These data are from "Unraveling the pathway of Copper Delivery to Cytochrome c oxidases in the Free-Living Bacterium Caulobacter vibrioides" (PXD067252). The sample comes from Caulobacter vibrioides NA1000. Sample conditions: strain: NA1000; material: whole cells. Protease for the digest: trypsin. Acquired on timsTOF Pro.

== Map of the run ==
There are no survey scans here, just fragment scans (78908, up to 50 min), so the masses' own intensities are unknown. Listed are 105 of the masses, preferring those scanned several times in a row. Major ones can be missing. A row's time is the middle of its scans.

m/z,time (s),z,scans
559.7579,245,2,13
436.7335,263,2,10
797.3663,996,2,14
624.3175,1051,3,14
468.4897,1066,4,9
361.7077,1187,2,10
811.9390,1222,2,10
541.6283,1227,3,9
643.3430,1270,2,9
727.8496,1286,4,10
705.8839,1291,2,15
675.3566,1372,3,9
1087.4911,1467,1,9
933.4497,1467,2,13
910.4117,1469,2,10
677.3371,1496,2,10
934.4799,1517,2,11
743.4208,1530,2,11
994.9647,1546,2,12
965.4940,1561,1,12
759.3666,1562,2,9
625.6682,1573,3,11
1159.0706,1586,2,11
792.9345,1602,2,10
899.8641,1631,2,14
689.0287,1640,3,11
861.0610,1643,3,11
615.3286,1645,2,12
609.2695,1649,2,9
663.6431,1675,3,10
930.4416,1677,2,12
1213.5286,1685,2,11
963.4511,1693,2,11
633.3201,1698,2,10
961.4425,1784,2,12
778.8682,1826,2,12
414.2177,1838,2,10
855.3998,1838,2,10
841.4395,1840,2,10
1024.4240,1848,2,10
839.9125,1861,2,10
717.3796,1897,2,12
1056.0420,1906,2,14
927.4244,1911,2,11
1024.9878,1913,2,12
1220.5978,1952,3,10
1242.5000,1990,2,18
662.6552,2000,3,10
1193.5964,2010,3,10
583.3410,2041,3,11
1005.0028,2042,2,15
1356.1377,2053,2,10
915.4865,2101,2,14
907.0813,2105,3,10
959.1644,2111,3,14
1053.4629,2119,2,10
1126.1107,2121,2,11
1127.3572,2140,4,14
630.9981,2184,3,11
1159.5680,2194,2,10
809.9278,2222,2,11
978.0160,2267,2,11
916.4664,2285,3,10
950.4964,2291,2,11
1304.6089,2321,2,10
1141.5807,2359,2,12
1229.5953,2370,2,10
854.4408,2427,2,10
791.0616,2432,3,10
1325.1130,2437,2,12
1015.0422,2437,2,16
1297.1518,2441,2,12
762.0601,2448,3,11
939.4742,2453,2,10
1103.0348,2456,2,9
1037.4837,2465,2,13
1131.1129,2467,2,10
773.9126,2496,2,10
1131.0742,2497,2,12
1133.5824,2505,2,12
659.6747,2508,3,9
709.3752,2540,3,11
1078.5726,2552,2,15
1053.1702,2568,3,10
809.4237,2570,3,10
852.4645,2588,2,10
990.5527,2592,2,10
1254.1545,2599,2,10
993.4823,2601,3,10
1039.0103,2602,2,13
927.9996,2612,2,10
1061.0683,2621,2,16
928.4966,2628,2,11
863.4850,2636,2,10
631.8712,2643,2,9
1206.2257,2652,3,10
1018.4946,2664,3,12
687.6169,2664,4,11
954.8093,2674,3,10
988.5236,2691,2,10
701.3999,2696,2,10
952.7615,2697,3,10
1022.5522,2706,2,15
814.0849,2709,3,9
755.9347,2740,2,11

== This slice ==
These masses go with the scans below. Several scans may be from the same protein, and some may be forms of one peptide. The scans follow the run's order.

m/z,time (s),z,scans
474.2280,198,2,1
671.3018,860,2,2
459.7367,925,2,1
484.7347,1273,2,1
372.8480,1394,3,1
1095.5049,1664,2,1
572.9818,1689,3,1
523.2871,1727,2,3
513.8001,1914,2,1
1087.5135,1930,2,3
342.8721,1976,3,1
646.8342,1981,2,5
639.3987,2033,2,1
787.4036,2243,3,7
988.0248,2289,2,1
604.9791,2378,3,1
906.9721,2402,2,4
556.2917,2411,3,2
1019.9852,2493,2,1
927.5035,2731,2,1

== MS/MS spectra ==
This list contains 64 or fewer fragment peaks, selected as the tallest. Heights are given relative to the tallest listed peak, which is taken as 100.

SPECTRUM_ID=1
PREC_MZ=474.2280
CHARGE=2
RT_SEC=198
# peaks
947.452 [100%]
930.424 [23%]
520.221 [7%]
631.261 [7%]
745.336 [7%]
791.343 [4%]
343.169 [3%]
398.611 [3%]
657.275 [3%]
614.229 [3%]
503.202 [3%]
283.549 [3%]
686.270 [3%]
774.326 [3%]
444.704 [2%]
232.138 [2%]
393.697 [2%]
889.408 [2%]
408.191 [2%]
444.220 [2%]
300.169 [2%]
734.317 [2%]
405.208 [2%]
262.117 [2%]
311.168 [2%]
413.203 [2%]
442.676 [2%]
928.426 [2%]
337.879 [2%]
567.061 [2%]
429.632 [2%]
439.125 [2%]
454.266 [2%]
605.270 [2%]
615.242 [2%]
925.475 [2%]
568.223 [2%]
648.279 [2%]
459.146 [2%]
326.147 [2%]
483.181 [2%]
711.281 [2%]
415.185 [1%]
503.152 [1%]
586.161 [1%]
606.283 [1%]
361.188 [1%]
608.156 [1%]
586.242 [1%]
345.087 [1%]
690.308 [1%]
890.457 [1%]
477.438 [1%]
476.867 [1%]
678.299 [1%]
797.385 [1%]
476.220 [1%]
Assignments:
- 734.32: y_6
- 791.34: y_7 +G
- 343.17: b_3 +RGE
- 503.20: b_4 +C[+57.0215]
- 631.26: b_5 +Q
- 300.17: y_3-NH3
- 774.33: y_7-NH3
- 326.15: b_3-NH3
- 614.23: b_5-NH3
Assignment: RGEC[+57.0215]QAAR (confidence 0.90)

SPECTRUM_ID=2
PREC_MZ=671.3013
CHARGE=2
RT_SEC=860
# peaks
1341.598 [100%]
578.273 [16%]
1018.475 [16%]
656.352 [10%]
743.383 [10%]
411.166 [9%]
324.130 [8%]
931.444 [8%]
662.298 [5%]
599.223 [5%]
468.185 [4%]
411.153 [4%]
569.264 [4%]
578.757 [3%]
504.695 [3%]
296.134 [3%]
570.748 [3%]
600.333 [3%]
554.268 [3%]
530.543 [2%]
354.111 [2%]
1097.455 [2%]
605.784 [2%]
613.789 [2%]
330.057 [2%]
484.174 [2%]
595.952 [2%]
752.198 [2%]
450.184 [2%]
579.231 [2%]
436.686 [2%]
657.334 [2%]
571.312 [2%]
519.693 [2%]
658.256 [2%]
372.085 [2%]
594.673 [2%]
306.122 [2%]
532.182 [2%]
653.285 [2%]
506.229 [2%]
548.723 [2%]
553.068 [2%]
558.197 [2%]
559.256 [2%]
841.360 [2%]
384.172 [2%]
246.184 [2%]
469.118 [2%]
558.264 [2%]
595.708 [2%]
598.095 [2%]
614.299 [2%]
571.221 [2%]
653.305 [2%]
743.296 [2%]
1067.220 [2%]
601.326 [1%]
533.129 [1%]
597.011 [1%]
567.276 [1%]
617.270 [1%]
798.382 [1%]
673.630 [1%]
Assignments:
- 656.35: y_7
- 743.38: y_8 +S
- 931.44: y_10 +GM
- 1018.48: y_11 +S
- 578.27: y_12^2 +H
- 613.79: y_13^2 +A
- 324.13: b_3 +DAH
- 411.17: b_4 +S
- 468.19: b_5 +G
- 599.22: b_6 +M
- 548.72: b_12^2
- 569.26: y_12-H2O^2
- 306.12: b_3-H2O
- 504.70: b_11-NH3^2
- 296.13: a_3
- 662.30: parent-H2O^2
- 1341.60: parent
Assignment: DAHSGMSGPNAAAR (confidence 0.99)

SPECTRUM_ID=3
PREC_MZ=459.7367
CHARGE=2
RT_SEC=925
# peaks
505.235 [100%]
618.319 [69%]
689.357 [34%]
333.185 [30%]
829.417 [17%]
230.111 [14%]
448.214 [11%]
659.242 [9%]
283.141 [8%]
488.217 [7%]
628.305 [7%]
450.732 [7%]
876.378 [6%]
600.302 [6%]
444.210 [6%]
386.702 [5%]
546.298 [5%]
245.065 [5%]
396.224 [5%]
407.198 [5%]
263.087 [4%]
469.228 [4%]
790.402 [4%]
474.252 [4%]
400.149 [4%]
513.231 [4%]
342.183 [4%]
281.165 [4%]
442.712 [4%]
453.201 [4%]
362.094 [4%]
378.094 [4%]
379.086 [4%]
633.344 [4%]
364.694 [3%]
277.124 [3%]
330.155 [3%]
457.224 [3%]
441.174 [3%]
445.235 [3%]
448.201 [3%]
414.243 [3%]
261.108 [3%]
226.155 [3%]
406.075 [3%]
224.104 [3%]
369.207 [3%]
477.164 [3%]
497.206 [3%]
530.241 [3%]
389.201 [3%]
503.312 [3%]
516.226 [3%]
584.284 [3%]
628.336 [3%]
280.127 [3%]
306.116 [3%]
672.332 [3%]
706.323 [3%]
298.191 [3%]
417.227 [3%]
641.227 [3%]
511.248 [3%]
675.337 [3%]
Assignments:
- 333.19: y_3 +ASR
- 448.21: y_4 +D
- 505.24: y_5 +G
- 618.32: y_6 +L
- 689.36: y_7 +A
- 790.40: y_8 +T
- 230.11: b_3 +AGT
- 600.30: y_6-H2O
- 672.33: y_7-NH3
- 386.70: y_8-H2O^2
- 829.42: y_9-H2O
- 283.14: b_4-H2O
- 396.22: b_5-H2O
- 450.73: parent-H2O^2
Assignment: AGTALGDASR (confidence 0.99)

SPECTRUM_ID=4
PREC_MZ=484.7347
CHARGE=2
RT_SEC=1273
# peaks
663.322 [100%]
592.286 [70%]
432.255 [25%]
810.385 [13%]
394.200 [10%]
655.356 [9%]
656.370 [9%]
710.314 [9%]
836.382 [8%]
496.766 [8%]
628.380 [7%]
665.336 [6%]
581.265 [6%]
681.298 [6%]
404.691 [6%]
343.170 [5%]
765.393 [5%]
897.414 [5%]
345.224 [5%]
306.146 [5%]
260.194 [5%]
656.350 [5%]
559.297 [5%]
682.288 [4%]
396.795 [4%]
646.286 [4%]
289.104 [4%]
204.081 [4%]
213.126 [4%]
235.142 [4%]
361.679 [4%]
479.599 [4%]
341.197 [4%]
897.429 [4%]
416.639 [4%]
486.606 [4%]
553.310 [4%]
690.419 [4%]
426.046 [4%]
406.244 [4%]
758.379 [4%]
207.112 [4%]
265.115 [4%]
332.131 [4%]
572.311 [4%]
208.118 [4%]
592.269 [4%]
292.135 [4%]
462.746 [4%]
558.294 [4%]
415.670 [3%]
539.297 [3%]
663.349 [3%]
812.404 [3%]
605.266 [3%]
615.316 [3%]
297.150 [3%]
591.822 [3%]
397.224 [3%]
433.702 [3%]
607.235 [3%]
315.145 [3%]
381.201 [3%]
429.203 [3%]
Assignments:
- 345.22: y_3 +AVR
- 432.26: y_4 +S
- 592.29: y_5 +C[+57.0215]
- 663.32: y_6 +A
- 810.39: y_7 +F
- 897.43: y_8 +S
- 306.15: b_3 +ASF
- 208.12: y_4-NH3^2
Assignment: ASFAC[+57.0215]SAVR (confidence 0.99)

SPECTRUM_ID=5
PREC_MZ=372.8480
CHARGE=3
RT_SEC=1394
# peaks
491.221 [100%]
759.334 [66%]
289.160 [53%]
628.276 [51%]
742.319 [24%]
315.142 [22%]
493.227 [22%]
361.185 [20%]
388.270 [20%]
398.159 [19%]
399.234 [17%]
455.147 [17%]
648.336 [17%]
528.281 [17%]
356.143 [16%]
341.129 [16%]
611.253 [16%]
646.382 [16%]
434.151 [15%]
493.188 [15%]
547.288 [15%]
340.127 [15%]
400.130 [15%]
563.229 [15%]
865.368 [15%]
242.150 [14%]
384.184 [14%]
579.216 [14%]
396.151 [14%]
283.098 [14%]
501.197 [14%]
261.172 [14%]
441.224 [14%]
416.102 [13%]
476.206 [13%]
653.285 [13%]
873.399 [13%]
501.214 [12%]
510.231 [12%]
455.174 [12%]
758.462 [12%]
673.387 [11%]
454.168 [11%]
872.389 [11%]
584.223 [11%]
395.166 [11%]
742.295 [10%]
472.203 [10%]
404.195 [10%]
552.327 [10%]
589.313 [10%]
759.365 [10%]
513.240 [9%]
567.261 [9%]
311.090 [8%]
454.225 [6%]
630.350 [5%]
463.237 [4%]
Assignments: nothing assigned
Assignment: no reliable match

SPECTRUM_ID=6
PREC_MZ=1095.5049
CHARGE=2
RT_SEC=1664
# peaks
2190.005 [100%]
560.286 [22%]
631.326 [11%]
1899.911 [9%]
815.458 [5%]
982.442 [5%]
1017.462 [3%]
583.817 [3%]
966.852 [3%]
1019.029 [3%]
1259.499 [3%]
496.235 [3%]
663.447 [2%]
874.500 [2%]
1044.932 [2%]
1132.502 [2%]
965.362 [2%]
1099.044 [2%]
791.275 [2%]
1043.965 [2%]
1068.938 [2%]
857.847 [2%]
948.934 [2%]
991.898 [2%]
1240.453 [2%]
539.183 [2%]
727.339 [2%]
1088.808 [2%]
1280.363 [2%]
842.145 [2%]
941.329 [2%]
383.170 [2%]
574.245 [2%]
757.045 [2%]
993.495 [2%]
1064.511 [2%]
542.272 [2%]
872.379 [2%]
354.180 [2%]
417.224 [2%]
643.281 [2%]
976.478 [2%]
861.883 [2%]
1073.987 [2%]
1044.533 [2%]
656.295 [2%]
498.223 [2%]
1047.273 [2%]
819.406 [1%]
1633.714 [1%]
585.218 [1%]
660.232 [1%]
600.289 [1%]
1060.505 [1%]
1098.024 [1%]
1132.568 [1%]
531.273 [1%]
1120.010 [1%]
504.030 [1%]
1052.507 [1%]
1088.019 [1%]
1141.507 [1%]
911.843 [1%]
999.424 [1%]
Assignments:
- 560.29: y_5
- 631.33: y_6 +A
- 1132.50: y_11
- 1017.46: y_20^2
- 656.30: b_7
- 727.34: b_8 +A
- 2190.01: parent
Assignment: GVAGDQQAALM[+15.9949]GQGC[+57.0215]VAPGQMK (confidence 0.90)

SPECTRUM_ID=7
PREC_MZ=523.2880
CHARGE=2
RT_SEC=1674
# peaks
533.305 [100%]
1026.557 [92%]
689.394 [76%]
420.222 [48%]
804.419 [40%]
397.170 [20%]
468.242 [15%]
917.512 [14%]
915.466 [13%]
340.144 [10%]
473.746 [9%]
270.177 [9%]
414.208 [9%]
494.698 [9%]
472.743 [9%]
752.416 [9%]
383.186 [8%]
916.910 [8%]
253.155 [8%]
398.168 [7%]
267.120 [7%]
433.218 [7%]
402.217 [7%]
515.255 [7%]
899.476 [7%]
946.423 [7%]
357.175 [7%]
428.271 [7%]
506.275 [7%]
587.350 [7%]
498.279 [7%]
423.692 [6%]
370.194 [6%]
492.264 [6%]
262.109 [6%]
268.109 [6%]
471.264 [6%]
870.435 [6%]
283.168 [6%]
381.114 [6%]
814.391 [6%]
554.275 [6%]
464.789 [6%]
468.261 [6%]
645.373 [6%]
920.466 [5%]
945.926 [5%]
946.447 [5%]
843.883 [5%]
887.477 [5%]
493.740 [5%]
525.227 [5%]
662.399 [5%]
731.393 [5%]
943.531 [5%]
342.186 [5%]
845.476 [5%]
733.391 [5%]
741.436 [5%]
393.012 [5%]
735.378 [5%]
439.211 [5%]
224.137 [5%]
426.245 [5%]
Assignments:
- 420.22: y_4
- 533.31: y_5 +L
- 689.39: y_7 +GV
- 804.42: y_8 +D
- 917.51: y_9 +L
- 357.18: b_3 +QLD
- 402.22: y_4-H2O
- 224.14: b_2-H2O
- 340.14: b_3-NH3
- 397.17: b_4-NH3
Assignment: QLDGVLSSAR (confidence 0.99)

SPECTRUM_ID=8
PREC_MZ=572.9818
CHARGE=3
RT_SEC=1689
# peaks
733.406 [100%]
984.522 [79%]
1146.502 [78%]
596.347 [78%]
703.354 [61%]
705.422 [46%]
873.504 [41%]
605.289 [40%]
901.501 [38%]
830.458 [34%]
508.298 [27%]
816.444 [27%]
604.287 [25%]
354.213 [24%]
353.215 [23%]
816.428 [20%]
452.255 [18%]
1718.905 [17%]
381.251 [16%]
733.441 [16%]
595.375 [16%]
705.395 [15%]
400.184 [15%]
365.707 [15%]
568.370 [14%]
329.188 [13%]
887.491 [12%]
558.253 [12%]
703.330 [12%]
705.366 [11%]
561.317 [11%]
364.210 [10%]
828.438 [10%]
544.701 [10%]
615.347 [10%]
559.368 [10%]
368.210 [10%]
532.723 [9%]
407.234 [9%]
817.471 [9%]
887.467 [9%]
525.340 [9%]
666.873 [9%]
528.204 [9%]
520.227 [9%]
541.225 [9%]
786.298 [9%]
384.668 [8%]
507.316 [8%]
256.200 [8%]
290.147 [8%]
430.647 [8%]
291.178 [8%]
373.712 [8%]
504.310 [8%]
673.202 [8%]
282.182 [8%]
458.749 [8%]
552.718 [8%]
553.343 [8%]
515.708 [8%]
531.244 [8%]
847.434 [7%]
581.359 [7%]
Assignments:
- 290.15: y_2 +DR
- 604.29: y_4 +WQ
- 703.35: y_5 +V
- 816.43: y_6 +I
- 887.47: y_7 +A
- 984.52: y_8 +P
- 596.35: b_6
- 733.41: b_7 +H
- 830.46: b_8 +P
- 901.50: b_9 +A
- 400.18: y_3-H2O
- 368.21: b_4-H2O
- 705.40: b_13-H2O^2
- 873.50: a_9
Assignment: ATGRPIHPAIVWQDR (confidence 0.99)

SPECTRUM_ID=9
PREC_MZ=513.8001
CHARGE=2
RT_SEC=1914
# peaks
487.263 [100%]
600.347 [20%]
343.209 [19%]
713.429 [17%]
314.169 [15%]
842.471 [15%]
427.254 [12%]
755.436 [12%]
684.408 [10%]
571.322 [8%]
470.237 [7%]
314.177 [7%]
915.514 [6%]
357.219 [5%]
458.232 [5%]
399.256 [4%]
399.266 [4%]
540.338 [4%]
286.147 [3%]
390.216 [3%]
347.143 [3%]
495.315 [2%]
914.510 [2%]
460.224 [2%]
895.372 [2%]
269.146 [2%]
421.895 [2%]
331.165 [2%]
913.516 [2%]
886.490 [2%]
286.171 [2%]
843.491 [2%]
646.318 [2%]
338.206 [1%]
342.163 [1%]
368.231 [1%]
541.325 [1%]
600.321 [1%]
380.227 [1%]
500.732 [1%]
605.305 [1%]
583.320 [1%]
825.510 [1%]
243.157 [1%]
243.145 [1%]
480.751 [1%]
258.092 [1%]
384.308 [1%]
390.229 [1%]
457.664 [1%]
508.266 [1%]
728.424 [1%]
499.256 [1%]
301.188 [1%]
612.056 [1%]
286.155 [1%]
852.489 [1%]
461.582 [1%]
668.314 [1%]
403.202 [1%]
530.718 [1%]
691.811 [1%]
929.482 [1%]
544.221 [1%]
Assignments:
- 390.22: y_4
- 487.26: y_5 +P
- 600.35: y_6 +I
- 713.43: y_7 +L
- 357.22: y_7^2
- 842.47: y_8 +E
- 913.52: y_9 +A
- 314.17: b_3 +LAE
- 427.25: b_4 +L
- 540.34: b_5 +I
- 852.49: b_9
- 286.16: y_3-NH3
- 470.24: y_5-NH3
- 583.32: y_6-NH3
- 286.17: a_3
Assignment: LAELIPSGAR (confidence 0.65); or IAELIPSGAR (confidence 0.30)

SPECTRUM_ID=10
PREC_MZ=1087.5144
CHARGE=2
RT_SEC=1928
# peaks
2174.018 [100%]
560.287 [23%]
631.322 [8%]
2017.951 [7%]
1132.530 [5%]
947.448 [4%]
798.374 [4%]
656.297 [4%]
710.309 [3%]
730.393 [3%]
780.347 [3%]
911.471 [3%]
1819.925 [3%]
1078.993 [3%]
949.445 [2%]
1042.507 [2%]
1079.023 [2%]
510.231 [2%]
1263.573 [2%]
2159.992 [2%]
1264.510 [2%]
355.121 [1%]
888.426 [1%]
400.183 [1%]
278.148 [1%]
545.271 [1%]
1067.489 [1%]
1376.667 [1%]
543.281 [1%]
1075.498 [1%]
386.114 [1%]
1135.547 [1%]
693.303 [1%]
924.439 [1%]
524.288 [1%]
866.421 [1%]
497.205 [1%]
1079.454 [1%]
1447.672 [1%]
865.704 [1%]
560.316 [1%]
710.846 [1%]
Compared with scan 6, the neutral mass is about 15.98 Da lighter. Recurring here: that scan's b_7, y_5 and y_6.
Assignments:
- 278.15: y_2 +MK
- 560.29: y_5 +PGQ
- 631.32: y_6 +A
- 730.39: y_7 +V
- 947.45: y_9 +GC[+57.0215]
- 1075.50: y_10 +Q
- 1132.53: y_11 +G
- 1263.57: y_12 +M
- 1376.67: y_13 +L
- 1447.67: y_14 +A
- 2017.95: y_20
- 400.18: b_5
- 656.30: b_7 +QQ
- 798.37: b_9 +AA
- 911.47: b_10 +L
- 1042.51: b_11 +M
- 510.23: b_6-H2O
- 710.31: b_8-NH3
- 1078.99: parent-NH3^2
- 2174.02: parent
Assignment: GVAGDQQAALMGQGC[+57.0215]VAPGQMK (confidence 0.99)

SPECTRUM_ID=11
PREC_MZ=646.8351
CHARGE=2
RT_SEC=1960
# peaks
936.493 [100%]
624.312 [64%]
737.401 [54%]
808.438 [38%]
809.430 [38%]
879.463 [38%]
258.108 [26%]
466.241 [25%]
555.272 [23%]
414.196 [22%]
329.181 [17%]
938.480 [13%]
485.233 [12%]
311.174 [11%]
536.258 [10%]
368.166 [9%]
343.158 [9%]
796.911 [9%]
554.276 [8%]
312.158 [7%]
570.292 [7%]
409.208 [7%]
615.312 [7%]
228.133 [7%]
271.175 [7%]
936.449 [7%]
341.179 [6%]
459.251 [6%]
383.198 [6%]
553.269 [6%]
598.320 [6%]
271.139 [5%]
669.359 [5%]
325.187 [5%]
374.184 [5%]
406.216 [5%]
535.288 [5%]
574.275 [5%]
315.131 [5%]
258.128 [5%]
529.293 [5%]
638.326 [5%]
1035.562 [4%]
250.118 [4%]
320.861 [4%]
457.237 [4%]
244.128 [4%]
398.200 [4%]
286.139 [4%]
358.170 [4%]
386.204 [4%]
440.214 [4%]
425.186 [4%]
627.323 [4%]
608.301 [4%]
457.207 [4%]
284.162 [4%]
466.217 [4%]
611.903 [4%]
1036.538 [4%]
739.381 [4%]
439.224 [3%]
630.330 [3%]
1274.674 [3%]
Assignments:
- 466.24: y_4
- 553.27: y_5 +S
- 624.31: y_6 +A
- 737.40: y_7 +I
- 808.44: y_8 +A
- 879.46: y_9 +A
- 936.49: y_10 +G
- 1035.56: y_11 +V
- 258.11: b_3 +AAD
- 414.20: b_5 +VG
- 485.23: b_6 +A
- 669.36: b_8 +AI
- 809.43: b_10-H2O
- 386.20: a_5
- 638.33: parent-NH3^2
- 228.13: int VGA
- 286.14: int ADV
- 329.18: int IASG
Assignment: AADVGAAIASGSFR (confidence 0.99)

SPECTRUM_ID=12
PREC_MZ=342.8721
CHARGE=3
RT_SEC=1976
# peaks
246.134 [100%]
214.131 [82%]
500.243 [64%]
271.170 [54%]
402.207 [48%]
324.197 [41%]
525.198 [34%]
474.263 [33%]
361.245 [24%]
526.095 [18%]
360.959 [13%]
Assignments: nothing assigned
Assignment: LAELIPSGAR (confidence 0.40); or IAELIPSGAR (confidence 0.20); or something unlisted (confidence 0.40)

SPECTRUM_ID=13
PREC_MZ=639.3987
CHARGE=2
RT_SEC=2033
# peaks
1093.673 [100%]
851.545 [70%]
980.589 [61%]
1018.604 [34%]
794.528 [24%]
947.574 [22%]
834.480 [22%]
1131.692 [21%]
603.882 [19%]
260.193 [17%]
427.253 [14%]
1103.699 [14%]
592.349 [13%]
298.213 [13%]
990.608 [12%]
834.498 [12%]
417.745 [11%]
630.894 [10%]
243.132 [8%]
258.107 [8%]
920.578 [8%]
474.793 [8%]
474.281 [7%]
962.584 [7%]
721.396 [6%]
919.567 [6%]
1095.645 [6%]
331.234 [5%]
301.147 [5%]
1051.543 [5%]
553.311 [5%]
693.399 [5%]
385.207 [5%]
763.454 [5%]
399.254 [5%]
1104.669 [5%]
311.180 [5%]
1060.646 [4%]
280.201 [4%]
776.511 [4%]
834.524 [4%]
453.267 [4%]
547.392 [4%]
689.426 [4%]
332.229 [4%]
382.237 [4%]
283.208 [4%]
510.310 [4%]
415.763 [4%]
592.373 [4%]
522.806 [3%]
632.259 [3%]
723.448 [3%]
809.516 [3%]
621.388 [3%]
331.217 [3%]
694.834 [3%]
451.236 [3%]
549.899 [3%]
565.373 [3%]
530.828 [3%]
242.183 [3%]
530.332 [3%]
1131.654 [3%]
Assignments:
- 260.19: y_2 +LK
- 331.23: y_3 +A
- 794.53: y_7
- 851.55: y_8 +G
- 980.59: y_9 +E
- 1093.67: y_10 +L
- 603.88: y_11^2 +L
- 298.21: b_3 +ALL
- 427.25: b_4 +E
- 834.48: b_8
- 417.75: b_8^2
- 947.57: b_9 +I
- 474.28: b_9^2
- 1018.60: b_10 +A
- 1131.69: b_11 +L
- 834.52: y_8-NH3
- 962.58: y_9-H2O
- 280.20: b_3-H2O
- 919.57: a_9
- 990.61: a_10
- 1103.70: a_11
- 630.89: parent-NH3^2
- 243.13: int LE
- 311.18: int GPR
Assignment: ALLEGPRPIALK (confidence 0.99)

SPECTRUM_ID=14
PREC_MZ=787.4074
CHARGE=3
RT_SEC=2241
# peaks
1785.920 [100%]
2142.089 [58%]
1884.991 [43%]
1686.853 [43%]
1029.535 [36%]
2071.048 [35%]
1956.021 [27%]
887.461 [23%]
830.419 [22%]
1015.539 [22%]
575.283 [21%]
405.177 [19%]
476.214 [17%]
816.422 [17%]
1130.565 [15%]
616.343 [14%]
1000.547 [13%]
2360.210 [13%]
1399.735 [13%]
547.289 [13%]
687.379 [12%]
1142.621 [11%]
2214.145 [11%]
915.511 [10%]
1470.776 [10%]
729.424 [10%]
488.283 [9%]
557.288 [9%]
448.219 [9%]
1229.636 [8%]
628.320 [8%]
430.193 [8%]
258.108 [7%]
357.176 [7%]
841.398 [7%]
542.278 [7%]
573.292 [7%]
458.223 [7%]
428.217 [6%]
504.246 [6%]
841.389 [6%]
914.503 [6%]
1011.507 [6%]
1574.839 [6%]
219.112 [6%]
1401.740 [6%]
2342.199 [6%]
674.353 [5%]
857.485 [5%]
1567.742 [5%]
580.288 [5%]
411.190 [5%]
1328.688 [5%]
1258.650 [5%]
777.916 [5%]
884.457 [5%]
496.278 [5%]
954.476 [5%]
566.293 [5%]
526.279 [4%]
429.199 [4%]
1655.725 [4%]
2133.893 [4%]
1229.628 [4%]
Assignments:
- 830.42: y_7
- 1015.54: y_9 +GK
- 219.11: b_2 +FA
- 405.18: b_4 +AD
- 476.21: b_5 +A
- 575.28: b_6 +V
- 674.35: b_7 +V
- 884.46: y_17-NH3^2
- 448.22: a_5
- 547.29: a_6
Assignment: FAADAVVDTAGIVNGKPGEIVC[+57.0215]R picked at isotope +1 (confidence 0.90)
Likely co-fragmented peptide: ELADIDGQIQAEIR/2 at m/z 785.91, with b_4 429.20, y_4 488.28, y_5 616.34, y_6 729.42, y_7 857.49, y_8 914.50, y_9 1029.54, y_10 1142.62, y_12 1328.69

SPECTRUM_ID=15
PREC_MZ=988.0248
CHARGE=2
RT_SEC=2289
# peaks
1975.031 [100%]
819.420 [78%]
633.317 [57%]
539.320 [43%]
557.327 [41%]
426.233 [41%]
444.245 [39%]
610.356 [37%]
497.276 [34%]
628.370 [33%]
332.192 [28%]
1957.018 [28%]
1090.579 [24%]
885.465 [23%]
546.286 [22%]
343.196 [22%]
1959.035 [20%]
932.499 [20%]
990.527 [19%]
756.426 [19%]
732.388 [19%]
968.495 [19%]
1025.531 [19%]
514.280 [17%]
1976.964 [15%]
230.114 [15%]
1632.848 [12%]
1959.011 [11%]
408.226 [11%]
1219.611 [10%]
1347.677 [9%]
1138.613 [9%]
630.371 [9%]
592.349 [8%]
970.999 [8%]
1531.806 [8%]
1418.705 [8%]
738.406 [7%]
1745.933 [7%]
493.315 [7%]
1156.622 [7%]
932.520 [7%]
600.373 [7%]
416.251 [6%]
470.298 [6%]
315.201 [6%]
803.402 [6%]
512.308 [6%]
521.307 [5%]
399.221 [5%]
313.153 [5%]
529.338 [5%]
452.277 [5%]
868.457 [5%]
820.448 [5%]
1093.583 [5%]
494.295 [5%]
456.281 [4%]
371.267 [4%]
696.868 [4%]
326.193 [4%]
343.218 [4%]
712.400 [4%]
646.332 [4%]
Assignments:
- 332.19: y_3 +NAK
- 546.29: y_5 +DV
- 633.32: y_6 +S
- 732.39: y_7 +V
- 819.42: y_8 +S
- 932.50: y_9 +L
- 1090.58: y_11 +TG
- 1219.61: y_12 +E
- 1347.68: y_13 +Q
- 1418.71: y_14 +A
- 1531.81: y_15 +L
- 1632.85: y_16 +T
- 1745.93: y_17 +L
- 230.11: b_3 +SAA
- 343.20: b_4 +L
- 444.25: b_5 +T
- 557.33: b_6 +L
- 628.37: b_7 +A
- 756.43: b_8 +Q
- 885.47: b_9 +E
- 1156.62: b_12 +TGL
- 426.23: b_5-H2O
- 539.32: b_6-H2O
- 610.36: b_7-H2O
- 738.41: b_8-H2O
- 868.46: b_9-NH3
- 968.50: b_10-H2O
- 1025.53: b_11-H2O
- 1138.61: b_12-H2O
- 315.20: a_4
- 416.25: a_5
- 529.34: a_6
- 600.37: a_7
- 1975.03: parent
Assignment: SAALTLAQETGLSVSDVNAK (confidence 0.99)

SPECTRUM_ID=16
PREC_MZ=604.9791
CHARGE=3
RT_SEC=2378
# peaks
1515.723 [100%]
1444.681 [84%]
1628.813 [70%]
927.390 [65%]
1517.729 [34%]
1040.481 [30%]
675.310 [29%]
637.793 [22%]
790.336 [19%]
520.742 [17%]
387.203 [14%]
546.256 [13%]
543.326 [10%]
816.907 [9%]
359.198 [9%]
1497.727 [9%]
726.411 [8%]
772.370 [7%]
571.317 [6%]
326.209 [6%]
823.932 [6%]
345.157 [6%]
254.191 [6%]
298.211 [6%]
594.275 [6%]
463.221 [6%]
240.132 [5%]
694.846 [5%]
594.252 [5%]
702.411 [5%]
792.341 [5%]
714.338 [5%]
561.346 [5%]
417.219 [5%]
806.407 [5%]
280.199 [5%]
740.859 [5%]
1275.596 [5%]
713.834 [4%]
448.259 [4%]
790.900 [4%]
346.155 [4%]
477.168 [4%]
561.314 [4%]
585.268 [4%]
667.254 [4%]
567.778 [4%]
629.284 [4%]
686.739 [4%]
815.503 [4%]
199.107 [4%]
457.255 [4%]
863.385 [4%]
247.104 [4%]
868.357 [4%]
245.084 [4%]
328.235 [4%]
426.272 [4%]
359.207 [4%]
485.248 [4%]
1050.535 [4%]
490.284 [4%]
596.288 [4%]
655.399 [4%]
Assignments:
- 417.22: y_3 +NQR
- 546.26: y_4 +E
- 675.31: y_5 +E
- 790.34: y_6 +D
- 927.39: y_7 +H
- 1040.48: y_8 +I
- 520.74: y_8^2
- 594.28: y_9^2 +F
- 637.79: y_10^2 +S
- 1444.68: y_12 +GL
- 1515.72: y_13 +A
- 1628.81: y_14 +L
- 298.21: b_3 +ALL
- 426.27: b_5 +AG
- 585.27: y_9-H2O^2
- 629.28: y_10-NH3^2
- 713.83: y_12-H2O^2
- 714.34: y_12-NH3^2
- 1497.73: y_13-H2O
- 806.41: y_14-NH3^2
- 280.20: b_3-H2O
- 485.25: int SFIH
Assignment: ALLAGLSFIHDEENQR (confidence 0.99)

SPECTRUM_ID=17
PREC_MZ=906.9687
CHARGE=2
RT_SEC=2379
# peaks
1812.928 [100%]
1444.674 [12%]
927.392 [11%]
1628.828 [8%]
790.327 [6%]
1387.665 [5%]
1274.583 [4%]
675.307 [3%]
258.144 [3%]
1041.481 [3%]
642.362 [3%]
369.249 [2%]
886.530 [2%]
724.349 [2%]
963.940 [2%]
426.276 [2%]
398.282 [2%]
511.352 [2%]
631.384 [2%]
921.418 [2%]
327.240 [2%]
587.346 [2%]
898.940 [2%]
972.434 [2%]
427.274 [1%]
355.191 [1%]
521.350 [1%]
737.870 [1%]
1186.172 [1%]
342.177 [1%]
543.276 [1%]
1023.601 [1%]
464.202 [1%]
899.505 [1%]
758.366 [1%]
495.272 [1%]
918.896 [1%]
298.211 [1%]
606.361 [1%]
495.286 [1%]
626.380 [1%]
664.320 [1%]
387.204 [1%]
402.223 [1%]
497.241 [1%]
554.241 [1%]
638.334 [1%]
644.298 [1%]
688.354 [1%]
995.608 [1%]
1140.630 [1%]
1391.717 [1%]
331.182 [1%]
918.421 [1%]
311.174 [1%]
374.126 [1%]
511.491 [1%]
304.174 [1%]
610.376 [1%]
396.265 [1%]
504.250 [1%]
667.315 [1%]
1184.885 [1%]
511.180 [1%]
The same neutral mass as scan 16, in a different charge state and at about the same time. The peaks in common include scan 16's b_3, b_5, y_5, y_6, y_7, y_12 and y_14.
Assignments:
- 675.31: y_5
- 790.33: y_6 +D
- 927.39: y_7 +H
- 1274.58: y_10 +SFI
- 1387.67: y_11 +L
- 1444.67: y_12 +G
- 758.37: y_13^2 +A
- 1628.83: y_14 +L
- 298.21: b_3 +ALL
- 369.25: b_4 +A
- 426.28: b_5 +G
- 626.38: b_7 +LS
- 886.53: b_9 +FI
- 1023.60: b_10 +H
- 521.35: b_6-H2O
- 995.61: a_10
- 1812.93: parent
- 258.14: int GLS
- 511.18: int HDEE
Assignment: ALLAGLSFIHDEENQR (confidence 0.99)

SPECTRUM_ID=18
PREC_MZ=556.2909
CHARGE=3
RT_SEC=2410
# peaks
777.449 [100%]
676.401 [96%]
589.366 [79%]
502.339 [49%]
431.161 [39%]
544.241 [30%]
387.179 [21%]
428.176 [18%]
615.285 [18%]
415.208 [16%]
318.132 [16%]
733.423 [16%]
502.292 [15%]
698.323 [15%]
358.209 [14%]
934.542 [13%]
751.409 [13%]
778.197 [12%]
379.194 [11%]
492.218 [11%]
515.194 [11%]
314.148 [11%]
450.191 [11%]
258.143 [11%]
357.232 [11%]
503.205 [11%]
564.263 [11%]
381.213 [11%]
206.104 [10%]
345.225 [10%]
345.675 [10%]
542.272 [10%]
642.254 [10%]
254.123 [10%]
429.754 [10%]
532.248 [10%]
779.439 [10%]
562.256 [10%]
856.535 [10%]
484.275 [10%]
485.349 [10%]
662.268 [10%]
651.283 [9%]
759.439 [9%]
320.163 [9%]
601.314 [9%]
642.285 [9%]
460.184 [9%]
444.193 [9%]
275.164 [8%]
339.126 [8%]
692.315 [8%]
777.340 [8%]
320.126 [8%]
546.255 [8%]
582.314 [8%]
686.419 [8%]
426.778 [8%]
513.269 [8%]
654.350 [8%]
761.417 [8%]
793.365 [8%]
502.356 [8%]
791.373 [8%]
Assignments:
- 502.34: y_4
- 589.37: y_5 +S
- 676.40: y_6 +S
- 777.45: y_7 +T
- 320.13: b_3 +TMS
- 562.26: b_5 +EI
- 791.37: b_8 +ATG
- 759.44: y_7-H2O
- 429.75: y_8-H2O^2
- 431.16: b_4-H2O
- 544.24: b_5-H2O
- 615.29: b_6-H2O
Assignment: TMSEIATGVTSSLLTR (confidence 0.90)

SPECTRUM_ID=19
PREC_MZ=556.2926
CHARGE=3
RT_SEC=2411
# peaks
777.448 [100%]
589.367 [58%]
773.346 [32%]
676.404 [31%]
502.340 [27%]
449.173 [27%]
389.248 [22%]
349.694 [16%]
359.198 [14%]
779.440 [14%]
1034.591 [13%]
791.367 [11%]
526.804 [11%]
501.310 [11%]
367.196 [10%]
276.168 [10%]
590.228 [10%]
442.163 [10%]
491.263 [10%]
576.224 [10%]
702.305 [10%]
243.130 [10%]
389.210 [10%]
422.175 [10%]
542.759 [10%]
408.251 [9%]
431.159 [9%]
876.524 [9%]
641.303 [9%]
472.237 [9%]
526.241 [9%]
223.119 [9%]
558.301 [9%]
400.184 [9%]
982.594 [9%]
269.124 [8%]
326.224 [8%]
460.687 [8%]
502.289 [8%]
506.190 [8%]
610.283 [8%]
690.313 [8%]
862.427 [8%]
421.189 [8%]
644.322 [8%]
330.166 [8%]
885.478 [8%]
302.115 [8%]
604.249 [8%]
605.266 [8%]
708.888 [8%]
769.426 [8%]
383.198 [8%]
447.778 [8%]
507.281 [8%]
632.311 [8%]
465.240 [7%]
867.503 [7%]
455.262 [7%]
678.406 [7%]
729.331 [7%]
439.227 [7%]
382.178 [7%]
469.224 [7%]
The same precursor as scan 18 and at about the same time. Recurring here: that scan's b_8, y_4, y_5, y_6 and y_7.
Assignments:
- 276.17: y_2 +TR
- 389.25: y_3 +L
- 502.34: y_4 +L
- 589.37: y_5 +S
- 676.40: y_6 +S
- 777.45: y_7 +T
- 876.52: y_8 +V
- 1034.59: y_10 +TG
- 449.17: b_4
- 791.37: b_8
- 708.89: y_14-H2O^2
- 302.12: b_3-H2O
- 431.16: b_4-H2O
- 773.35: b_8-H2O
- 330.17: int SEI
Assignment: TMSEIATGVTSSLLTR (confidence 0.99)

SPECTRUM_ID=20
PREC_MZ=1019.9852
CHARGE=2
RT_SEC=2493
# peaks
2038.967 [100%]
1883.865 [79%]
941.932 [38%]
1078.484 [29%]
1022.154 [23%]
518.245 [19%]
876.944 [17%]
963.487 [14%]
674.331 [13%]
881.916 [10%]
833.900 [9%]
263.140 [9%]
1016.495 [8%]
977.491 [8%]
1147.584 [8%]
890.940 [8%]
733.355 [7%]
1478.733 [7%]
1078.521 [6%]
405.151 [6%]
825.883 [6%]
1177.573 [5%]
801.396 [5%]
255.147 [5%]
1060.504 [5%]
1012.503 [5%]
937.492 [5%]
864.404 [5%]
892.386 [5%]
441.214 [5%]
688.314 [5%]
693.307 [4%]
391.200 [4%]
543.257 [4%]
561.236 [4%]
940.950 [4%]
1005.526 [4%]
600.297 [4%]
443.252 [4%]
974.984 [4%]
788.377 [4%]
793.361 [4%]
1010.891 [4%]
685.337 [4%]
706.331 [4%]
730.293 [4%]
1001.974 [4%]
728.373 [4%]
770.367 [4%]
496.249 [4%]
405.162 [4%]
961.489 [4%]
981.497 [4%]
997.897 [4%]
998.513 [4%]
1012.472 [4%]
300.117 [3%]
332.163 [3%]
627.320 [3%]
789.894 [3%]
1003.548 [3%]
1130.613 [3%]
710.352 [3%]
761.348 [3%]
Assignments:
- 892.39: y_7
- 1078.48: y_9 +SV
- 1177.57: y_10 +V
- 1478.73: y_13 +LST
- 941.93: y_16^2 +PFC[+57.0215]
- 674.33: b_6
- 961.49: b_9 +STV
- 1147.58: b_11 +SV
- 600.30: y_5-NH3
- 2038.97: parent
Assignment: GVPFC[+57.0215]LSTVSVC[+57.0215]DVDEVR (confidence 0.90)

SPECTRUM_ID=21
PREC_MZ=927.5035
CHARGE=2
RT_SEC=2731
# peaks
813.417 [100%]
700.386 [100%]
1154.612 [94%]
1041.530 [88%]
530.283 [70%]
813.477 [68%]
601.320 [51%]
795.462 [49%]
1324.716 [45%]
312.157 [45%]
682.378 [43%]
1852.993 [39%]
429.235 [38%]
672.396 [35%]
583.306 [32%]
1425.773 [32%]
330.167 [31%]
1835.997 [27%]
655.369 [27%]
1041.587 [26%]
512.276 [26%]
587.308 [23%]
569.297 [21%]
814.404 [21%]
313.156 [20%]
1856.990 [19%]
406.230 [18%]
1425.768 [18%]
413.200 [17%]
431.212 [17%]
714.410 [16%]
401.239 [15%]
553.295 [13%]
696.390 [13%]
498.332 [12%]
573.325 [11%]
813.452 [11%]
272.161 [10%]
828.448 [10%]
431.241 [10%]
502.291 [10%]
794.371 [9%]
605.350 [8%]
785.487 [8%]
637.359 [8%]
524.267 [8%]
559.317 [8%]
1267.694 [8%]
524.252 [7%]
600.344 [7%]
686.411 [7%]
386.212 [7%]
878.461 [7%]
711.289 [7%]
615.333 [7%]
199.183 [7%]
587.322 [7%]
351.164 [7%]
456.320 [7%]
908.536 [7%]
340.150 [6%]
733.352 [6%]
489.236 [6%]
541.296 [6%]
Assignments:
- 406.23: y_4
- 553.30: y_5 +F
- 813.42: y_7 +PY
- 1041.53: y_9 +LD
- 1154.61: y_10 +L
- 1267.69: y_11 +L
- 1324.72: y_12 +G
- 1425.77: y_13 +T
- 330.17: b_3 +VTE
- 429.24: b_4 +V
- 530.28: b_5 +T
- 587.31: b_6 +G
- 700.39: b_7 +L
- 813.48: b_8 +L
- 1041.59: b_10 +LD
- 312.16: b_3-H2O
- 512.28: b_5-H2O
- 569.30: b_6-H2O
- 682.38: b_7-H2O
- 795.46: b_8-H2O
- 401.24: a_4
- 502.29: a_5
- 672.40: a_7
- 272.16: int TGL
- 431.21: int TEVT
- 489.24: int LDPY
Assignment: VTEVTGLLLDPYFSATK (confidence 0.99)

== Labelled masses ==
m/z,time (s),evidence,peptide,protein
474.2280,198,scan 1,RGEC[+57.0215]QAAR,lldD
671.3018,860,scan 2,DAHSGMSGPNAAAR,lldD
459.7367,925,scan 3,AGTALGDASR,glpK
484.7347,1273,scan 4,ASFAC[+57.0215]SAVR,Enoyl-CoA hydratase/isomerase (A0A0H3CBM9)
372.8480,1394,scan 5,unassigned,-
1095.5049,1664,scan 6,GVAGDQQAALM[+15.9949]GQGC[+57.0215]VAPGQMK,glpK
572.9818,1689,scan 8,ATGRPIHPAIVWQDR,glpK
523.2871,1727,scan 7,QLDGVLSSAR,lldD
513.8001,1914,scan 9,LAELIPSGAR (I or L uncertain),Ribonuclease BN (A0A0H3CAM7)
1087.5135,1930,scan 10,GVAGDQQAALMGQGC[+57.0215]VAPGQMK,glpK
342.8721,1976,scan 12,LAELIPSGAR (only a guess),"Ribonuclease BN (A0A0H3CAM7), if the peptide is right"
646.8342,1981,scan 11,AADVGAAIASGSFR,ubiX
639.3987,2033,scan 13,ALLEGPRPIALK,Ribonuclease BN (A0A0H3CAM7)
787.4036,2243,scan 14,FAADAVVDTAGIVNGKPGEIVC[+57.0215]R picked at isotope +1,TonB-dependent receptor (Q9A430)
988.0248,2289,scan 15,SAALTLAQETGLSVSDVNAK,ubiX
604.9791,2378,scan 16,ALLAGLSFIHDEENQR,Ribonuclease BN (A0A0H3CAM7)
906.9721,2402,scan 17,ALLAGLSFIHDEENQR,Ribonuclease BN (A0A0H3CAM7)
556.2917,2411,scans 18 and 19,TMSEIATGVTSSLLTR,ubiX
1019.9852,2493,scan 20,GVPFC[+57.0215]LSTVSVC[+57.0215]DVDEVR,lldD
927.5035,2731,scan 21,VTEVTGLLLDPYFSATK,glpK

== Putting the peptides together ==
- Scans 1, 2, 7 and 20: 4 peptides of L-lactate dehydrogenase (lldD, B8H3Q5). These scans cover residues 87-94, 100-117, 167-180 and 279-288 of its 383 residues.
- Scans 3, 6, 8, 10 and 21: 4 peptides of Glycerol kinase (glpK, A0A0H3C917). These scans cover residues 24-33, 91-105, 123-139 and 239-260 of its 496 residues.
- Scans 9, 13, 16 and 17: 3 peptides of Ribonuclease BN (CCNA_01916, A0A0H3CAM7). These scans cover residues 94-103, 142-157 and 310-321 of its 328 residues. Scan 12 may belong here too.
- Scans 11, 15, 18 and 19: 3 peptides of Flavin prenyltransferase UbiX (ubiX, A0A0H3CD02). These scans cover residues 47-66, 73-86 and 99-114 of its 205 residues.